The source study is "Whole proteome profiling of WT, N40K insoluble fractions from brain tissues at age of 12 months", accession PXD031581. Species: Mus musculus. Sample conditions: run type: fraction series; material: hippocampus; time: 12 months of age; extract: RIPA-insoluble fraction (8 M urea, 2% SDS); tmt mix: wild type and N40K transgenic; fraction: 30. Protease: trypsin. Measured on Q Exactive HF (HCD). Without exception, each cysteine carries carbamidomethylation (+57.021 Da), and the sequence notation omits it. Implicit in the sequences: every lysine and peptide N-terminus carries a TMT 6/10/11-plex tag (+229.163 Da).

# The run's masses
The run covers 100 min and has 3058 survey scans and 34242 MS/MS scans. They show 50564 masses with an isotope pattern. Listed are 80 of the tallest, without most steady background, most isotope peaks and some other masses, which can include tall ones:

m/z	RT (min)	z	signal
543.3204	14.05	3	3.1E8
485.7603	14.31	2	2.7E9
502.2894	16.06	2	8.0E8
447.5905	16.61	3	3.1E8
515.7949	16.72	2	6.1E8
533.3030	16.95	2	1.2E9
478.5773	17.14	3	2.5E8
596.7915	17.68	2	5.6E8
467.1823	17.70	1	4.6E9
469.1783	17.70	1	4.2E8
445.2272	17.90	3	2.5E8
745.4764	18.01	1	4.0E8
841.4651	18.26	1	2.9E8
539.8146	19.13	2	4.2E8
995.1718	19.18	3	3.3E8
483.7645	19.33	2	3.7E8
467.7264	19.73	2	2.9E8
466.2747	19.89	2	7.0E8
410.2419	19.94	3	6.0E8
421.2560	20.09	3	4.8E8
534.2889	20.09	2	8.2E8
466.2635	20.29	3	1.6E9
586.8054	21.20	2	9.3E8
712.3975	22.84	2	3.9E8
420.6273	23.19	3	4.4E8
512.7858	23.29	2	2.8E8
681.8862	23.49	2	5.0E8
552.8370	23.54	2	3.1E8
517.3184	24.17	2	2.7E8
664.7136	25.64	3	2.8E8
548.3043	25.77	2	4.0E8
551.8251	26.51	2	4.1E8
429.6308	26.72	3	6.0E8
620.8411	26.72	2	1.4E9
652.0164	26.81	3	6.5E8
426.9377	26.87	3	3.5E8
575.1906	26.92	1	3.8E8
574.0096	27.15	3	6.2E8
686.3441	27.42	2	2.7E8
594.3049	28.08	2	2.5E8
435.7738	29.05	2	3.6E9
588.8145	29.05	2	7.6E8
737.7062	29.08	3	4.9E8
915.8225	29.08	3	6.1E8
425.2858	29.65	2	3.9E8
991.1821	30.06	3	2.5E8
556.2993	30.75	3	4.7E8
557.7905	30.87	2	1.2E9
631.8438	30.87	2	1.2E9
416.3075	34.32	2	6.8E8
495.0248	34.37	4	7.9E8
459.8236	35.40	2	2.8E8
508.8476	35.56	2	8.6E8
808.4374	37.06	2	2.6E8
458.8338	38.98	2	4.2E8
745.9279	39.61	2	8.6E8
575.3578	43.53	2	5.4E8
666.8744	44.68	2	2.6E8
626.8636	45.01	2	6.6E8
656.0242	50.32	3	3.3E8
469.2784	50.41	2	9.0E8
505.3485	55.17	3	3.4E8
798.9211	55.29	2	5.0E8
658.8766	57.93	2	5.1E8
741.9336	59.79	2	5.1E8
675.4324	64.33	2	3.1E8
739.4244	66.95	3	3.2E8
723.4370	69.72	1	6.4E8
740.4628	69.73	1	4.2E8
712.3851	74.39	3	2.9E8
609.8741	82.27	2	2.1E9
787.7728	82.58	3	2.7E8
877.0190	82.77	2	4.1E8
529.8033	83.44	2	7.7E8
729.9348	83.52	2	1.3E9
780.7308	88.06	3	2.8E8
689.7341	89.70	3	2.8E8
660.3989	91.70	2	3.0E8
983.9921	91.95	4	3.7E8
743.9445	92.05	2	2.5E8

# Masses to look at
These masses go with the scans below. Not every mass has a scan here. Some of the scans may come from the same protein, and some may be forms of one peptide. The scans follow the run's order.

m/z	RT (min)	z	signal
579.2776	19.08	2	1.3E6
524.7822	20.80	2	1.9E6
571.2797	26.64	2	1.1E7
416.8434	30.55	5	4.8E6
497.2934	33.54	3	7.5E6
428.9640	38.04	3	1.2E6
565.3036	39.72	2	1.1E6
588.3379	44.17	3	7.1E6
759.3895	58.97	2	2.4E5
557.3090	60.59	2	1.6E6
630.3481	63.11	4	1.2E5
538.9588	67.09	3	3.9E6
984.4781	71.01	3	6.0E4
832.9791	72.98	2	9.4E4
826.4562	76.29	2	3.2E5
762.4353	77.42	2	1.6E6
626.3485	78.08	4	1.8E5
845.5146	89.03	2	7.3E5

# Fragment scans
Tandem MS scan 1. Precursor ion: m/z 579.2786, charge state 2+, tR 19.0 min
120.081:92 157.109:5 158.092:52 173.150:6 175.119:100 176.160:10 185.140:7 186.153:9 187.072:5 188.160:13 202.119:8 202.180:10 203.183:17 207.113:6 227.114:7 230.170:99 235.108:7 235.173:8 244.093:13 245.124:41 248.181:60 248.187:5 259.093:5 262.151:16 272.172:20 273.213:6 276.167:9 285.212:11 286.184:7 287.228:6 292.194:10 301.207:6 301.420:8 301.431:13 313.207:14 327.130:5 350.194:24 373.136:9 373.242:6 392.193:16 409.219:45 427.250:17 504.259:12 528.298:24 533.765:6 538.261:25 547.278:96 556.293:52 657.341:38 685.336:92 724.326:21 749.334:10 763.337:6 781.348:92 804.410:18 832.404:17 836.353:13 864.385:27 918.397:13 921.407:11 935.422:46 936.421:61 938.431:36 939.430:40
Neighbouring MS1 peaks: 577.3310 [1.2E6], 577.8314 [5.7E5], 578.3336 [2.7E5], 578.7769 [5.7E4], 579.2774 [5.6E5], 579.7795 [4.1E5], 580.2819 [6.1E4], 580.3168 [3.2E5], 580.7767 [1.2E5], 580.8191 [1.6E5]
Match: M(ox)GGEEFSR
Confidence: 0.99
Protein: Atlastin-1 (Atl1, Q8BH66)
Fragment ions: 120.081 imm F, 157.109 y(1)-H2O, 158.092 y(1)-NH3, 175.119 y(1), 230.170 intact tag, 244.093 internal GGE, 245.124 y(2)-NH3, 262.151 y(2), 373.136 internal GGEE, 392.193 y(3)-NH3, 409.219 y(3), 427.250 b(3)-CH4SO, 538.261 y(4), 547.278 parent-CH4SO++, 556.293 b(4)-CH4SO, 685.336 b(5)-CH4SO, 724.326 y(6), 749.334 b(5), 763.337 y(7)-H2O, 781.348 y(7), 832.404 b(6)-CH4SO

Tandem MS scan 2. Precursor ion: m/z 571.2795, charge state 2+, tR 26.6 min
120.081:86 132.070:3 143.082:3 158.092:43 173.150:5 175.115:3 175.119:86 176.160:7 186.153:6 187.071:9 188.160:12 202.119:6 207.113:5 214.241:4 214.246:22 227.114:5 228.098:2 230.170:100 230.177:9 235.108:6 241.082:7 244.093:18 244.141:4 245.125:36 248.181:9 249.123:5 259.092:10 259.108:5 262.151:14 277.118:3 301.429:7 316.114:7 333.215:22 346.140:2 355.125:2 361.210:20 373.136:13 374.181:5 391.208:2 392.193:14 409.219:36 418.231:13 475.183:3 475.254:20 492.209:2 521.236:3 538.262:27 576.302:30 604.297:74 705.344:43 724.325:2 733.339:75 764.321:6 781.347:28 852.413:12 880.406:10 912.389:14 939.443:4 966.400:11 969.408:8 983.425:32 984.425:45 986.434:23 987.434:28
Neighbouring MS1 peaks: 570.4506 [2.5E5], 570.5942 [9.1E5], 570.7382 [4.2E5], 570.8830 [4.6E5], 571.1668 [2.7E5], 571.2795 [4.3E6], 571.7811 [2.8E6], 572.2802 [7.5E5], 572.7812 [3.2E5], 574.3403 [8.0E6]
Compared with scan 1, the neutral mass is about 16.00 Da lighter. The peaks in common include scan 1's y(1), y(2), y(3), y(4), y(6) and y(7). Shifted by that mass: that scan's b(5) to 733.339.
Match: MGGEEFSR
Confidence: 0.99
Protein: Atlastin-1 (Atl1, Q8BH66)
Fragment ions: 120.081 imm F, 158.092 y(1)-NH3, 175.119 y(1), 187.071 internal GE, 207.113 internal FS-CO, 230.170 intact tag, 235.108 internal FS, 241.082 internal EE-H2O, 244.093 internal GGE, 244.141 y(2)-H2O, 245.125 y(2)-NH3, 249.123 internal EF-CO, 259.092 internal EE, 259.108 internal EF-H2O, 262.151 y(2), 277.118 internal EF, 316.114 internal GEE, 333.215 a(1), 361.210 b(1), 373.136 internal GGEE, 391.208 y(3)-H2O, 392.193 y(3)-NH3, 409.219 y(3), 418.231 b(2), 475.254 b(3), 521.236 y(4)-NH3, 538.262 y(4), 576.302 a(4), 604.297 b(4), 705.344 a(5), 724.325 y(6), 733.339 b(5), 764.321 y(7)-NH3, 781.347 y(7), 852.413 a(6), 880.406 b(6)

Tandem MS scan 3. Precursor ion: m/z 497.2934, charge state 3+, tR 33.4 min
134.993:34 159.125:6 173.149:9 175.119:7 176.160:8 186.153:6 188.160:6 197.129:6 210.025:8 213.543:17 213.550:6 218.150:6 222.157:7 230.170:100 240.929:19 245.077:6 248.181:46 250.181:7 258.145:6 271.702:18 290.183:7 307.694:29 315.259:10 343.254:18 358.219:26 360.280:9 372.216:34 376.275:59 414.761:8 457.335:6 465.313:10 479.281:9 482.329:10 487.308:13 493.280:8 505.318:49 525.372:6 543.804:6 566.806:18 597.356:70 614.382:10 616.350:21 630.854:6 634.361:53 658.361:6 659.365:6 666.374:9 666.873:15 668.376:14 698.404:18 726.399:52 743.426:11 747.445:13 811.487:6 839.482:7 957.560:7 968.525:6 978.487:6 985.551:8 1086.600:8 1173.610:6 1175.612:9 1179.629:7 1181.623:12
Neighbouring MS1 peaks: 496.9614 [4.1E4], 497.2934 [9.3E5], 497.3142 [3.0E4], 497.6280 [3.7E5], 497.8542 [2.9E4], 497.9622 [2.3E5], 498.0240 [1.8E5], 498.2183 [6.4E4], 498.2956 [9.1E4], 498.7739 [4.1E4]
Match: LRDEIEEK
Confidence: 0.99
Protein: Kinesin heavy chain isoform 5C (Kif5c, P28738)
Fragment ions: 230.170 intact tag, 245.077 internal DE, 250.181 b(2)++, 307.694 b(3)++, 315.259 a(1), 343.254 b(1), 372.216 b(4)++, 376.275 y(1), 482.329 b(2)-NH3, 487.308 y(2)-H2O, 493.280 b(6)++, 505.318 y(2), 597.356 b(3)-NH3, 614.382 b(3), 616.350 y(3)-H2O, 634.361 y(3), 726.399 b(4)-NH3, 743.426 b(4), 747.445 y(4), 839.482 b(5)-NH3, 957.560 a(6), 968.525 b(6)-NH3, 985.551 b(6)

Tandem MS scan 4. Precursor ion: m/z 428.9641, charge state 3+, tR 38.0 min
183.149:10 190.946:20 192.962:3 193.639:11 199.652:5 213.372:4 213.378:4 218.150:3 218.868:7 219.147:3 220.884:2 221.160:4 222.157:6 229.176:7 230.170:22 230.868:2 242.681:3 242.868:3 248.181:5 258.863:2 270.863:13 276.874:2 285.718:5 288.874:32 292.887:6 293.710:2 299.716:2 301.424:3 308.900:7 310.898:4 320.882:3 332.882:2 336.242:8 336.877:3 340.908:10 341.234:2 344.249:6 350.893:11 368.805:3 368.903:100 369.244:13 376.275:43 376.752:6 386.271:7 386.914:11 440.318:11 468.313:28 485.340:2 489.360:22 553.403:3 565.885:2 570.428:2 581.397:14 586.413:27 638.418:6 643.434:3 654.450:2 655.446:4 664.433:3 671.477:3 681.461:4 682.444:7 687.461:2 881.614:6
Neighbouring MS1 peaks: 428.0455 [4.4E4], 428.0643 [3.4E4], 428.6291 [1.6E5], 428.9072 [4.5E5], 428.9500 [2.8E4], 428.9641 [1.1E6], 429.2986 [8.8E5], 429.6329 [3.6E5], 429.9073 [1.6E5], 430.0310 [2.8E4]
Match: RVLTPIK
Confidence: 0.99
Protein: Centrosomal protein of 120 kDa (Cep120, Q7TSG1)
Fragment ions: 193.639 b(1)++, 230.170 intact tag, 293.710 y(3)++, 299.716 b(3)++, 341.234 b(4)-H2O++, 376.275 y(1), 386.271 b(1), 468.313 b(2)-NH3, 485.340 b(2), 489.360 y(2), 570.428 a(3), 581.397 b(3)-NH3, 586.413 y(3), 681.461 b(4)-H2O, 682.444 b(4)-NH3, 687.461 y(4)

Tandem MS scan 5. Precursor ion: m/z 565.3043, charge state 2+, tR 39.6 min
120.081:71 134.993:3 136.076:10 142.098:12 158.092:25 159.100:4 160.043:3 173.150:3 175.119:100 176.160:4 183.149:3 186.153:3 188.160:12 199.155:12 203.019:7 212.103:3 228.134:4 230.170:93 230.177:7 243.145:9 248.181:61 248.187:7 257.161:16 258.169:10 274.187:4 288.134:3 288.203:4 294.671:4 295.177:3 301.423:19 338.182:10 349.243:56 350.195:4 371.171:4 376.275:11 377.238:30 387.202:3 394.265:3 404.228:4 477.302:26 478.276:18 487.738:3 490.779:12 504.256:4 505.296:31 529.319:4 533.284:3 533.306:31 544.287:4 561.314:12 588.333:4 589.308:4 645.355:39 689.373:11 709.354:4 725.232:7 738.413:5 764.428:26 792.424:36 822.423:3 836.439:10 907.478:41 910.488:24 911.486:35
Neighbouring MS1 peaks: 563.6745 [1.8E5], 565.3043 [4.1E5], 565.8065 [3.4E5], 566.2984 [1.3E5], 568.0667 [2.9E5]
Match: FQM(ox)GFVR
Confidence: 0.99
Protein: Rho guanine nucleotide exchange factor 9 (Arhgef9, Q3UTH8)
Fragment ions: 120.081 imm F, 158.092 y(1)-NH3, 175.119 y(1), 230.170 intact tag, 257.161 y(2)-NH3, 274.187 y(2), 349.243 a(1), 377.238 b(1), 404.228 y(3)-NH3, 477.302 a(2), 478.276 y(4), 505.296 b(2), 533.306 parent-CH4SO++, 561.314 y(5)-CH4SO, 588.333 b(3)-CH4SO, 645.355 b(4)-CH4SO, 689.373 y(6)-CH4SO, 709.354 b(4), 792.424 b(5)-CH4SO

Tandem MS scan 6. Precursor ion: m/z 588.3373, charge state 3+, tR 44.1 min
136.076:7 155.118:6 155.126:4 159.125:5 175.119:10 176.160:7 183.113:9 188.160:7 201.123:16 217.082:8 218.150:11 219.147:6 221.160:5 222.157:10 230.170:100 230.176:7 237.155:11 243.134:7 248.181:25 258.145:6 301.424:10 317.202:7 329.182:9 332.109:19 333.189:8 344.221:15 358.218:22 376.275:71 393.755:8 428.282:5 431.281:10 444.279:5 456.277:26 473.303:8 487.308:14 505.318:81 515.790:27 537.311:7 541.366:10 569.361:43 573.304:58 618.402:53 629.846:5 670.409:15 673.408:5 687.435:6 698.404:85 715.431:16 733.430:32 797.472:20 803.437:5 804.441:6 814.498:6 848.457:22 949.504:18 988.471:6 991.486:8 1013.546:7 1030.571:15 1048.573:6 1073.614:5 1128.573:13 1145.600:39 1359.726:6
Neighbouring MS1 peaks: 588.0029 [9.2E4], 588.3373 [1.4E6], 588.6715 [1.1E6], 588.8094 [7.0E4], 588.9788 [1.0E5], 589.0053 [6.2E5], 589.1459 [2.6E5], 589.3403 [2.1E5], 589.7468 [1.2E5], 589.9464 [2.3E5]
Match: SRLEVTDDLEK
Confidence: 0.99
Protein: Protein phosphatase 1A (Ppm1a, P49443)
Fragment ions: 183.113 internal VT-H2O, 201.123 internal VT, 217.082 internal TD, 230.170 intact tag, 237.155 b(2)++, 243.134 internal LE, 317.202 b(1), 332.109 internal TDD, 358.218 b(4)++, 376.275 y(1), 456.277 b(2)-NH3, 473.303 b(2), 487.308 y(2)-H2O, 505.318 y(2), 515.790 b(7)++, 569.361 b(3)-NH3, 573.304 b(8)++, 618.402 y(3), 629.846 b(9)++, 687.435 a(4), 698.404 b(4)-NH3, 715.431 b(4), 733.430 y(4), 797.472 b(5)-NH3, 814.498 b(5), 848.457 y(5), 949.504 y(6), 1013.546 b(7)-NH3, 1030.571 b(7), 1048.573 y(7), 1128.573 b(8)-NH3, 1145.600 b(8)

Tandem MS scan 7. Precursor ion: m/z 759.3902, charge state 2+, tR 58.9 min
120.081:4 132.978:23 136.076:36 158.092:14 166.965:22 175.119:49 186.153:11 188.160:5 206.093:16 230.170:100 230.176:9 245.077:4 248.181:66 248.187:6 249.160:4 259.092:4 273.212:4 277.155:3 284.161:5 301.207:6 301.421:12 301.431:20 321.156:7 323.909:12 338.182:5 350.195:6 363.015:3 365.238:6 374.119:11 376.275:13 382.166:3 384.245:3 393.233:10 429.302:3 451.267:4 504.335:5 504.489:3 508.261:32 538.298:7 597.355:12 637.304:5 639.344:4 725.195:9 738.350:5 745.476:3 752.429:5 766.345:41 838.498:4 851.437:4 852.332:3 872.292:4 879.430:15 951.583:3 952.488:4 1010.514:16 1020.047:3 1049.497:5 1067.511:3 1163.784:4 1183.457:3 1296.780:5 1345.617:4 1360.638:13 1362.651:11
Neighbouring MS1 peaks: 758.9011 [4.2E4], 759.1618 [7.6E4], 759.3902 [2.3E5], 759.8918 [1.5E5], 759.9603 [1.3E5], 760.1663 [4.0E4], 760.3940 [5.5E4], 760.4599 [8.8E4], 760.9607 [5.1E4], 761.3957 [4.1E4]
Match: YDEEITSLYR
Confidence: 0.99
Protein: Kinesin heavy chain isoform 5C (Kif5c, P28738)
Fragment ions: 136.076 imm Y, 158.092 y(1)-NH3, 175.119 y(1), 230.170 intact tag, 321.156 y(2)-NH3, 338.182 y(2), 365.238 a(1), 374.119 internal DEE, 393.233 b(1), 451.267 y(3), 508.261 b(2), 538.298 y(4), 637.304 b(3), 639.344 y(5), 738.350 a(4), 752.429 y(6), 766.345 b(4), 851.437 a(5), 879.430 b(5), 1010.514 y(8), 1049.497 b(7)-H2O, 1067.511 b(7)

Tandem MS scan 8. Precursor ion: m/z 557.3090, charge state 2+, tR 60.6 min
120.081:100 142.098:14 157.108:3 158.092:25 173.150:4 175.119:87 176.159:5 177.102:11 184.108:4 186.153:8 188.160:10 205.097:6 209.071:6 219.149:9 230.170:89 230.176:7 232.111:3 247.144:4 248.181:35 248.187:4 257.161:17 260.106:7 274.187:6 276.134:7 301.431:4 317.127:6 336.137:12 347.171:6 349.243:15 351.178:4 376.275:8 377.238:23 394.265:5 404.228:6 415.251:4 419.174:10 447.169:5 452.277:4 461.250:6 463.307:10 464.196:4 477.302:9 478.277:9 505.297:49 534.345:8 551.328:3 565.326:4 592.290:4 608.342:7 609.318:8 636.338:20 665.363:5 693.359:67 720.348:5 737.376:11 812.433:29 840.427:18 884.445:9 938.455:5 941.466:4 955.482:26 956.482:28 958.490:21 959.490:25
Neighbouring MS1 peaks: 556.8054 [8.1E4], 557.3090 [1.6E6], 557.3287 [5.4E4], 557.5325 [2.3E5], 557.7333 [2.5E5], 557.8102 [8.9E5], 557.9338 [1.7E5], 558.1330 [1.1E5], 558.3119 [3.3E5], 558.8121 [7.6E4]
Compared with scan 5, this peptide measures about 15.99 Da lighter. The peaks in common include scan 5's b(1), b(2), y(1), y(2) and y(4). Moved by the same mass: that scan's b(4) to 693.359.
Match: FQMGFVR
Confidence: 0.99
Protein: Rho guanine nucleotide exchange factor 9 (Arhgef9, Q3UTH8)
Fragment ions: 120.081 imm F, 157.108 y(1)-H2O, 158.092 y(1)-NH3, 175.119 y(1), 177.102 internal GF-CO, 205.097 internal GF, 219.149 internal FV-CO, 230.170 intact tag, 232.111 internal QM-CO, 247.144 internal FV, 257.161 y(2)-NH3, 260.106 internal QM, 274.187 y(2), 317.127 internal QMG, 336.137 internal MGF, 349.243 a(1), 377.238 b(1), 404.228 y(3)-NH3, 461.250 y(4)-NH3, 464.196 internal QMGF, 477.302 a(2), 478.277 y(4), 505.297 b(2), 592.290 y(5)-NH3, 608.342 a(3), 609.318 y(5), 636.338 b(3), 665.363 a(4), 693.359 b(4), 720.348 y(6)-NH3, 737.376 y(6), 812.433 a(5), 840.427 b(5)

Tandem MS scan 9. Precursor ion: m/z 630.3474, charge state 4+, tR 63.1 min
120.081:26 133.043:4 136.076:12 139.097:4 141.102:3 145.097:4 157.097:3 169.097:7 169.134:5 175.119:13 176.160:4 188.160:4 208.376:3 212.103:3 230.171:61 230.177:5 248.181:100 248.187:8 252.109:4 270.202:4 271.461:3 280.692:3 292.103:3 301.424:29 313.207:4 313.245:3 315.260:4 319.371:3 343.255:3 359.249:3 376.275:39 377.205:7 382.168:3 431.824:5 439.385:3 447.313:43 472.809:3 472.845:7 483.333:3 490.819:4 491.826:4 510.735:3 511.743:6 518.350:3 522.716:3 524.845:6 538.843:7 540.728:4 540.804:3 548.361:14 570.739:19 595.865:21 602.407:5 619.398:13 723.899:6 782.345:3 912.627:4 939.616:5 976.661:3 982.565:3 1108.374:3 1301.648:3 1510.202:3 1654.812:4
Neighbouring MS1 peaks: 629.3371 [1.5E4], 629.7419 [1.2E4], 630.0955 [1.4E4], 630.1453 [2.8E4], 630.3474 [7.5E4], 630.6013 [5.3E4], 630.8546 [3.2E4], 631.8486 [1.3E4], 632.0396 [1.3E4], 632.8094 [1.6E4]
Match: VRVELLHNPAFCSM(ox)ATAK
Confidence: 0.90
Protein: Complement C3 (C3, P01027)
Fragment ions: 120.081 imm F, 133.043 imm C(cam), 230.171 intact tag, 359.249 y(1)-NH3, 376.275 y(1), 447.313 y(2), 538.843 b(7)++, 548.361 y(3), 595.865 b(8)++, 619.398 y(4), 939.616 b(6)

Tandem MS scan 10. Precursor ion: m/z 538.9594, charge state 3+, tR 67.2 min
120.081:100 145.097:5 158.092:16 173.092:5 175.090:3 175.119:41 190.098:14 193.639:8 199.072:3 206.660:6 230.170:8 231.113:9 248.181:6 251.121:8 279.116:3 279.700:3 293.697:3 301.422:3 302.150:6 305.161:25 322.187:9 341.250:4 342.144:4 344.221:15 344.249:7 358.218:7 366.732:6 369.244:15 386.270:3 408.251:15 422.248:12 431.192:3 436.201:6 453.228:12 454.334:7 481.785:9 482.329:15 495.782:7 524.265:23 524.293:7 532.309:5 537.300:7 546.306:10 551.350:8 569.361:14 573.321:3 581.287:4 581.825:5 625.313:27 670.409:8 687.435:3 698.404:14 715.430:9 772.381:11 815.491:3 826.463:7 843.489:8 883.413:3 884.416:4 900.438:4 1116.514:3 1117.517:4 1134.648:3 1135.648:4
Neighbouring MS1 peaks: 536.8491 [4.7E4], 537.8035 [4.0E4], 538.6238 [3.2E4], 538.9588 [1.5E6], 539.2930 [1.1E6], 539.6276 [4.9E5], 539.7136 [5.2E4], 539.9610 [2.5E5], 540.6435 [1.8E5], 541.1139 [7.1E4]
Match: RISEQFTAMFR
Confidence: 0.99
Protein: Tubulin beta-4A chain (Tubb4a, Q9D6F9) (or a close relative)
Fragment ions: 120.081 imm F, 145.097 internal TA-CO, 158.092 y(1)-NH3, 173.092 internal TA, 175.119 y(1), 193.639 b(1)++, 230.170 intact tag, 251.121 internal MF-CO, 279.116 internal MF, 293.697 b(3)++, 305.161 y(2)-NH3, 322.187 y(2), 358.218 b(4)++, 386.270 b(1), 422.248 b(5)++, 436.201 y(3)-NH3, 453.228 y(3), 482.329 b(2)-NH3, 495.782 b(6)++, 524.265 y(4), 537.300 b(7)-H2O++, 546.306 b(7)++, 569.361 b(3)-NH3, 581.825 b(8)++, 625.313 y(5), 687.435 a(4), 698.404 b(4)-NH3, 715.430 b(4), 772.381 y(6), 815.491 a(5), 826.463 b(5)-NH3, 843.489 b(5), 883.413 y(7)-NH3, 884.416 y(7)-NH3 M+1, 900.438 y(7), 1116.514 y(9), 1117.517 y(9) M+1

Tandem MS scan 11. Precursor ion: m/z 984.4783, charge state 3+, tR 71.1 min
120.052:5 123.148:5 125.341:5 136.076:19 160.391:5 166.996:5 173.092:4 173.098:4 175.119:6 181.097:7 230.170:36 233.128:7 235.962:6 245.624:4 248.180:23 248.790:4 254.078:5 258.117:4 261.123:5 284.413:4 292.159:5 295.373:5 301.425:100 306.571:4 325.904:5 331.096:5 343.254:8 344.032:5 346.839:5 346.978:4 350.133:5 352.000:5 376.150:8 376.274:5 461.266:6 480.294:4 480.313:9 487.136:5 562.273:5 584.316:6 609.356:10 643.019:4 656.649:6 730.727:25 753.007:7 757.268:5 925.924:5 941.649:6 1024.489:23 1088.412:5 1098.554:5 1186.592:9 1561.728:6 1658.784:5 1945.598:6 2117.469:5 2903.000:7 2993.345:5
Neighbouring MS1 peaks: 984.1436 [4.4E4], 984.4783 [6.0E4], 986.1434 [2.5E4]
Match: LHEADNDPTAPPYDSIQIYGYEGR at M+1
Confidence: 0.70
Runners-up: LHEADNDPTAPPYDSIQ(deam)IYGYEGR [0.05]; something else [0.25]
Either deamidation, or the instrument picked a heavier isotope.
Protein: Cadherin-8 (Cdh8, P97291), if the peptide is right
Fragment ions (first sequence): 136.076 imm Y, 175.119 y(1), 181.097 y(3)++, 230.170 intact tag, 343.254 b(1), 480.313 b(2), 609.356 b(3), 1024.489 b(7), 1098.554 y(9)

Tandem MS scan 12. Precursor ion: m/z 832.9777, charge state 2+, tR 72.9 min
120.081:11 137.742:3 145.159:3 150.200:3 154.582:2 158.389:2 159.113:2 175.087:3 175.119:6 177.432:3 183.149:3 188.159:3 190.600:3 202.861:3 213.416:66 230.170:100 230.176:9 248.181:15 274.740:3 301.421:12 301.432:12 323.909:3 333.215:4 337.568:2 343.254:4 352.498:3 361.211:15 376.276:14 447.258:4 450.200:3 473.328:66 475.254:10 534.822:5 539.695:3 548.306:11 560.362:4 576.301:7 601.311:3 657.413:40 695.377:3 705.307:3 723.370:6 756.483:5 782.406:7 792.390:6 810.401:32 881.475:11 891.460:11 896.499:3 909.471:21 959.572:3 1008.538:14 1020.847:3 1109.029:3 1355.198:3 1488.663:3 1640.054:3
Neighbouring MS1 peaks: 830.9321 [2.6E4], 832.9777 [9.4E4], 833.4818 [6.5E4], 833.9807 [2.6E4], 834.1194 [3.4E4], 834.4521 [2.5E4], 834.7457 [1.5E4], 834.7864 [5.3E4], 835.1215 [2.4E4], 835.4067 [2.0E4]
Match: MNTFSVVPSPK
Confidence: 0.99
Protein: Tubulin beta-4A chain (Tubb4a, Q9D6F9) (or a close relative)
Fragment ions: 120.081 imm F, 230.170 intact tag, 333.215 a(1), 361.211 b(1), 376.276 y(1), 447.258 a(2), 450.200 internal NTFS, 473.328 y(2), 475.254 b(2), 548.306 a(3), 560.362 y(3), 576.301 b(3), 657.413 y(4), 695.377 a(4), 723.370 b(4), 756.483 y(5), 782.406 a(5), 792.390 b(5)-H2O, 810.401 b(5), 881.475 a(6), 891.460 b(6)-H2O, 909.471 b(6), 1008.538 b(7)

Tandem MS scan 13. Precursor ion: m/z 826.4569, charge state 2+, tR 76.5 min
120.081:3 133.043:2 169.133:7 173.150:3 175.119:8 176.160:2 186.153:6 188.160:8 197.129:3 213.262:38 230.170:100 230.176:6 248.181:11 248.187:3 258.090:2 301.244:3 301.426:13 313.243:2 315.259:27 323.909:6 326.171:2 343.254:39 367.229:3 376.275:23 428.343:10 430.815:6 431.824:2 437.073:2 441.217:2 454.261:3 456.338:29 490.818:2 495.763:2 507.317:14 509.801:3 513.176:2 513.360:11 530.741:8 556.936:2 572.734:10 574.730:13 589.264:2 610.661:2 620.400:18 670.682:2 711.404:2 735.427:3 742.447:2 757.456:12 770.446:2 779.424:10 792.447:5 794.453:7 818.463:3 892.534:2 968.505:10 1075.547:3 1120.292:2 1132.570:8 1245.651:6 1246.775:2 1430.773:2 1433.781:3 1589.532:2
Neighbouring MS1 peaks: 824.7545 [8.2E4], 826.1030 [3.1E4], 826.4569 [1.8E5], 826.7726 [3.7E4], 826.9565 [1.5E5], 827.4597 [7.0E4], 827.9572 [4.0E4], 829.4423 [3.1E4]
Match: LLGPCM(ox)DIMK
Confidence: 0.99
Protein: cAMP-dependent protein kinase type II-alpha regulatory subunit (Prkar2a, P12367)
Fragment ions: 133.043 imm C(cam), 230.170 intact tag, 315.259 a(1), 343.254 b(1), 376.275 y(1), 428.343 a(2), 456.338 b(2), 507.317 y(2), 513.360 b(3), 620.400 y(3), 735.427 y(4), 742.447 a(5), 770.446 b(5), 794.453 parent-CH4SO++, 818.463 y(5)-CH4SO, 968.505 b(7)-CH4SO, 1075.547 y(7)-CH4SO, 1132.570 y(8)-CH4SO, 1245.651 y(9)-CH4SO

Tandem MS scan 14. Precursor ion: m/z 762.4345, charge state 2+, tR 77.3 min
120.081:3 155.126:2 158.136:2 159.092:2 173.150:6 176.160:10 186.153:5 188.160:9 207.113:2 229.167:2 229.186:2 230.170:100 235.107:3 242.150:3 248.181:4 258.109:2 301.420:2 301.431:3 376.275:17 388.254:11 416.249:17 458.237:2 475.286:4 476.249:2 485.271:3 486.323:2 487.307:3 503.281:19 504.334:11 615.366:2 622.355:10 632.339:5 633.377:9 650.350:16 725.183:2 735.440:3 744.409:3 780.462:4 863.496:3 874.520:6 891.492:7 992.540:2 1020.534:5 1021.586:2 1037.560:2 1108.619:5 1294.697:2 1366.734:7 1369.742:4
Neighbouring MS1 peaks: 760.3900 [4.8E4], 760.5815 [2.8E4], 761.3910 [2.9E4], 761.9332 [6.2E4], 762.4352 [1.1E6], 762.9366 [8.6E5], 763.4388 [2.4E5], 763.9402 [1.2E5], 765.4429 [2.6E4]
Match: WSFLQEQK
Confidence: 0.99
Protein: Keratin, type II cuticular Hb4 (Krt84, Q99M73) (or a close relative), a common contaminant
Fragment ions: 120.081 imm F, 159.092 imm W, 207.113 internal SF-CO, 230.170 intact tag, 235.107 internal SF, 242.150 internal LQ, 258.109 internal QE, 376.275 y(1), 388.254 a(1), 416.249 b(1), 475.286 a(2), 476.249 internal SFLQ, 485.271 b(2)-H2O, 486.323 y(2)-H2O, 487.307 y(2)-NH3, 503.281 b(2), 504.334 y(2), 615.366 y(3)-H2O, 622.355 a(3), 632.339 b(3)-H2O, 633.377 y(3), 650.350 b(3), 744.409 y(4)-NH3, 863.496 a(5), 874.520 y(5), 891.492 b(5), 992.540 a(6), 1020.534 b(6), 1021.586 y(6), 1108.619 y(7)

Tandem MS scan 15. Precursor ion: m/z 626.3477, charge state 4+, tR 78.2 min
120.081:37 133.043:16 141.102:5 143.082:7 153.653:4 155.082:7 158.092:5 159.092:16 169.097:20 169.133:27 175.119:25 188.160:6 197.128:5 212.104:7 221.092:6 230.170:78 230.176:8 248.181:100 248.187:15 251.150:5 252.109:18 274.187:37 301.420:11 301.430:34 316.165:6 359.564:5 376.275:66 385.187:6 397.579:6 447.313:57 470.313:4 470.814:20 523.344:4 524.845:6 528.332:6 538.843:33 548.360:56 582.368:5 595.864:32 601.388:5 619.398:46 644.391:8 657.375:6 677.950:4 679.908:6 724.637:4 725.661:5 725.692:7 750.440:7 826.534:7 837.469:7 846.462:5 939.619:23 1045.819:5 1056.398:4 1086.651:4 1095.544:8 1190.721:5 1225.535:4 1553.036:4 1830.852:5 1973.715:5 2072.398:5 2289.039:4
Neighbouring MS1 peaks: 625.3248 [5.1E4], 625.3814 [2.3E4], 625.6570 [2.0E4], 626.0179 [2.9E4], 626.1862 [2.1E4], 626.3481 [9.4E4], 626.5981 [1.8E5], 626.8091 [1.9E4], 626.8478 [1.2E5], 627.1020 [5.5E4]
Compared with scan 9, this peptide measures about 16.00 Da lighter. Shared peaks include scan 9's b(6), b(7)++, b(8)++, y(1), y(2), y(3) and y(4).
Match: VRVELLHNPAFCSMATAK
Confidence: 0.99
Protein: Complement C3 (C3, P01027)
Fragment ions: 120.081 imm F, 133.043 imm C(cam), 141.102 internal PA-CO, 169.097 internal PA, 212.104 internal NP, 230.170 intact tag, 251.150 internal LH, 252.109 internal HN, 316.165 internal PAF, 359.564 b(7)+++, 376.275 y(1), 397.579 b(8)+++, 447.313 y(2), 470.313 b(6)++, 538.843 b(7)++, 548.360 y(3), 595.864 b(8)++, 601.388 y(4)-H2O, 619.398 y(4), 644.391 b(9)++, 679.908 b(10)++, 750.440 y(5), 826.534 b(5), 837.469 y(6), 939.619 b(6), 1190.721 b(8)

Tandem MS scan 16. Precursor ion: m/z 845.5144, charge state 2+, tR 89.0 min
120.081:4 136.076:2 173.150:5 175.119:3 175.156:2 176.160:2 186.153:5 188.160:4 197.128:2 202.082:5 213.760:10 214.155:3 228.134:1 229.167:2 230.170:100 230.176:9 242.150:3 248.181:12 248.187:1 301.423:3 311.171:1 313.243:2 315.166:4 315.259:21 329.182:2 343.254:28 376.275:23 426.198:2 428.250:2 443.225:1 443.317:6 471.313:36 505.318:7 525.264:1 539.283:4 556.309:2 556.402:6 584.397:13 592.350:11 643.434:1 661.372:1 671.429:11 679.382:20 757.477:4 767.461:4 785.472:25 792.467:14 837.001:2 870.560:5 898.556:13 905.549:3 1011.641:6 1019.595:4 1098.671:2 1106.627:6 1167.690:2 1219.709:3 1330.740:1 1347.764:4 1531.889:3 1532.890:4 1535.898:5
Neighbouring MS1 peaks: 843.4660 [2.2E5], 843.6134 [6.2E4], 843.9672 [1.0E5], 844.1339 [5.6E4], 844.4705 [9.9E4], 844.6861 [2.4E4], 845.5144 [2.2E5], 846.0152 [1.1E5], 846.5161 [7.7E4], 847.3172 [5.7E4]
Match: IQLSNILSSEK
Confidence: 0.99
Protein: Centrosomal protein of 120 kDa (Cep120, Q7TSG1)
Fragment ions: 202.082 internal SN, 214.155 internal QL-CO, 228.134 internal NI, 230.170 intact tag, 242.150 internal QL, 311.171 internal QLS-H2O, 315.166 internal LSN, 315.259 a(1), 329.182 internal QLS, 343.254 b(1), 376.275 y(1), 428.250 internal LSNI, 443.225 internal QLSN, 443.317 a(2), 471.313 b(2), 505.318 y(2), 556.402 a(3), 584.397 b(3), 592.350 y(3), 643.434 a(4), 661.372 y(4)-H2O, 671.429 b(4), 679.382 y(4), 757.477 a(5), 767.461 b(5)-H2O, 785.472 b(5), 792.467 y(5), 837.001 parent-NH3++, 870.560 a(6), 898.556 b(6), 905.549 y(6), 1011.641 b(7), 1019.595 y(7), 1098.671 b(8), 1106.627 y(8), 1167.690 b(9)-H2O, 1219.709 y(9), 1330.740 y(10)-NH3, 1347.764 y(10)

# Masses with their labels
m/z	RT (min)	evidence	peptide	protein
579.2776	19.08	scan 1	M(ox)GGEEFSR	Atl1
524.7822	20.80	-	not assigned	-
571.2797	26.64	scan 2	MGGEEFSR	Atl1
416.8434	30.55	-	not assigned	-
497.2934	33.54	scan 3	LRDEIEEK	Kif5c
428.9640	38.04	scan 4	RVLTPIK	Cep120
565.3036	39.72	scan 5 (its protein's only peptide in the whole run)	FQM(ox)GFVR	Arhgef9 (rests on one peptide)
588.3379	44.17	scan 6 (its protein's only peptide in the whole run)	SRLEVTDDLEK	Ppm1a (rests on one peptide)
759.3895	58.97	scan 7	YDEEITSLYR	Kif5c
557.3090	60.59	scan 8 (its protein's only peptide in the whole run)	FQMGFVR	Arhgef9 (rests on one peptide)
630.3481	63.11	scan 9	VRVELLHNPAFCSM(ox)ATAK	C3
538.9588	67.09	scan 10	RISEQFTAMFR	Tubb4a (or a close relative)
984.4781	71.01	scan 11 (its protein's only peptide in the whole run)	LHEADNDPTAPPYDSIQIYGYEGR at M+1 (uncertain)	Cdh8, if the peptide is right (rests on one peptide)
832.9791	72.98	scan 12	MNTFSVVPSPK	Tubb4a (or a close relative)
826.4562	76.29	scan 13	LLGPCM(ox)DIMK	Prkar2a
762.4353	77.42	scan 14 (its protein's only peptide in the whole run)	WSFLQEQK	Krt84 (or a close relative), a contaminant (rests on one peptide)
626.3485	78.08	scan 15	VRVELLHNPAFCSMATAK	C3
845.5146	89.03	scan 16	IQLSNILSSEK	Cep120

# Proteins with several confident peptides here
- Scans 3 and 7: 2 peptides of Kinesin heavy chain isoform 5C (Kif5c, P28738). These scans cover residues 416-425 and 720-727 of its 956 residues.
- Scans 4 and 16: 2 peptides of Centrosomal protein of 120 kDa (Cep120, Q7TSG1). These scans cover residues 365-371 and 554-564 of its 988 residues.
- Scans 10 and 12: 2 peptides of Tubulin beta-4A chain (Tubb4a, Q9D6F9). These scans cover residues 164-174 and 380-390 of its 444 residues. Each could also come from a close relative.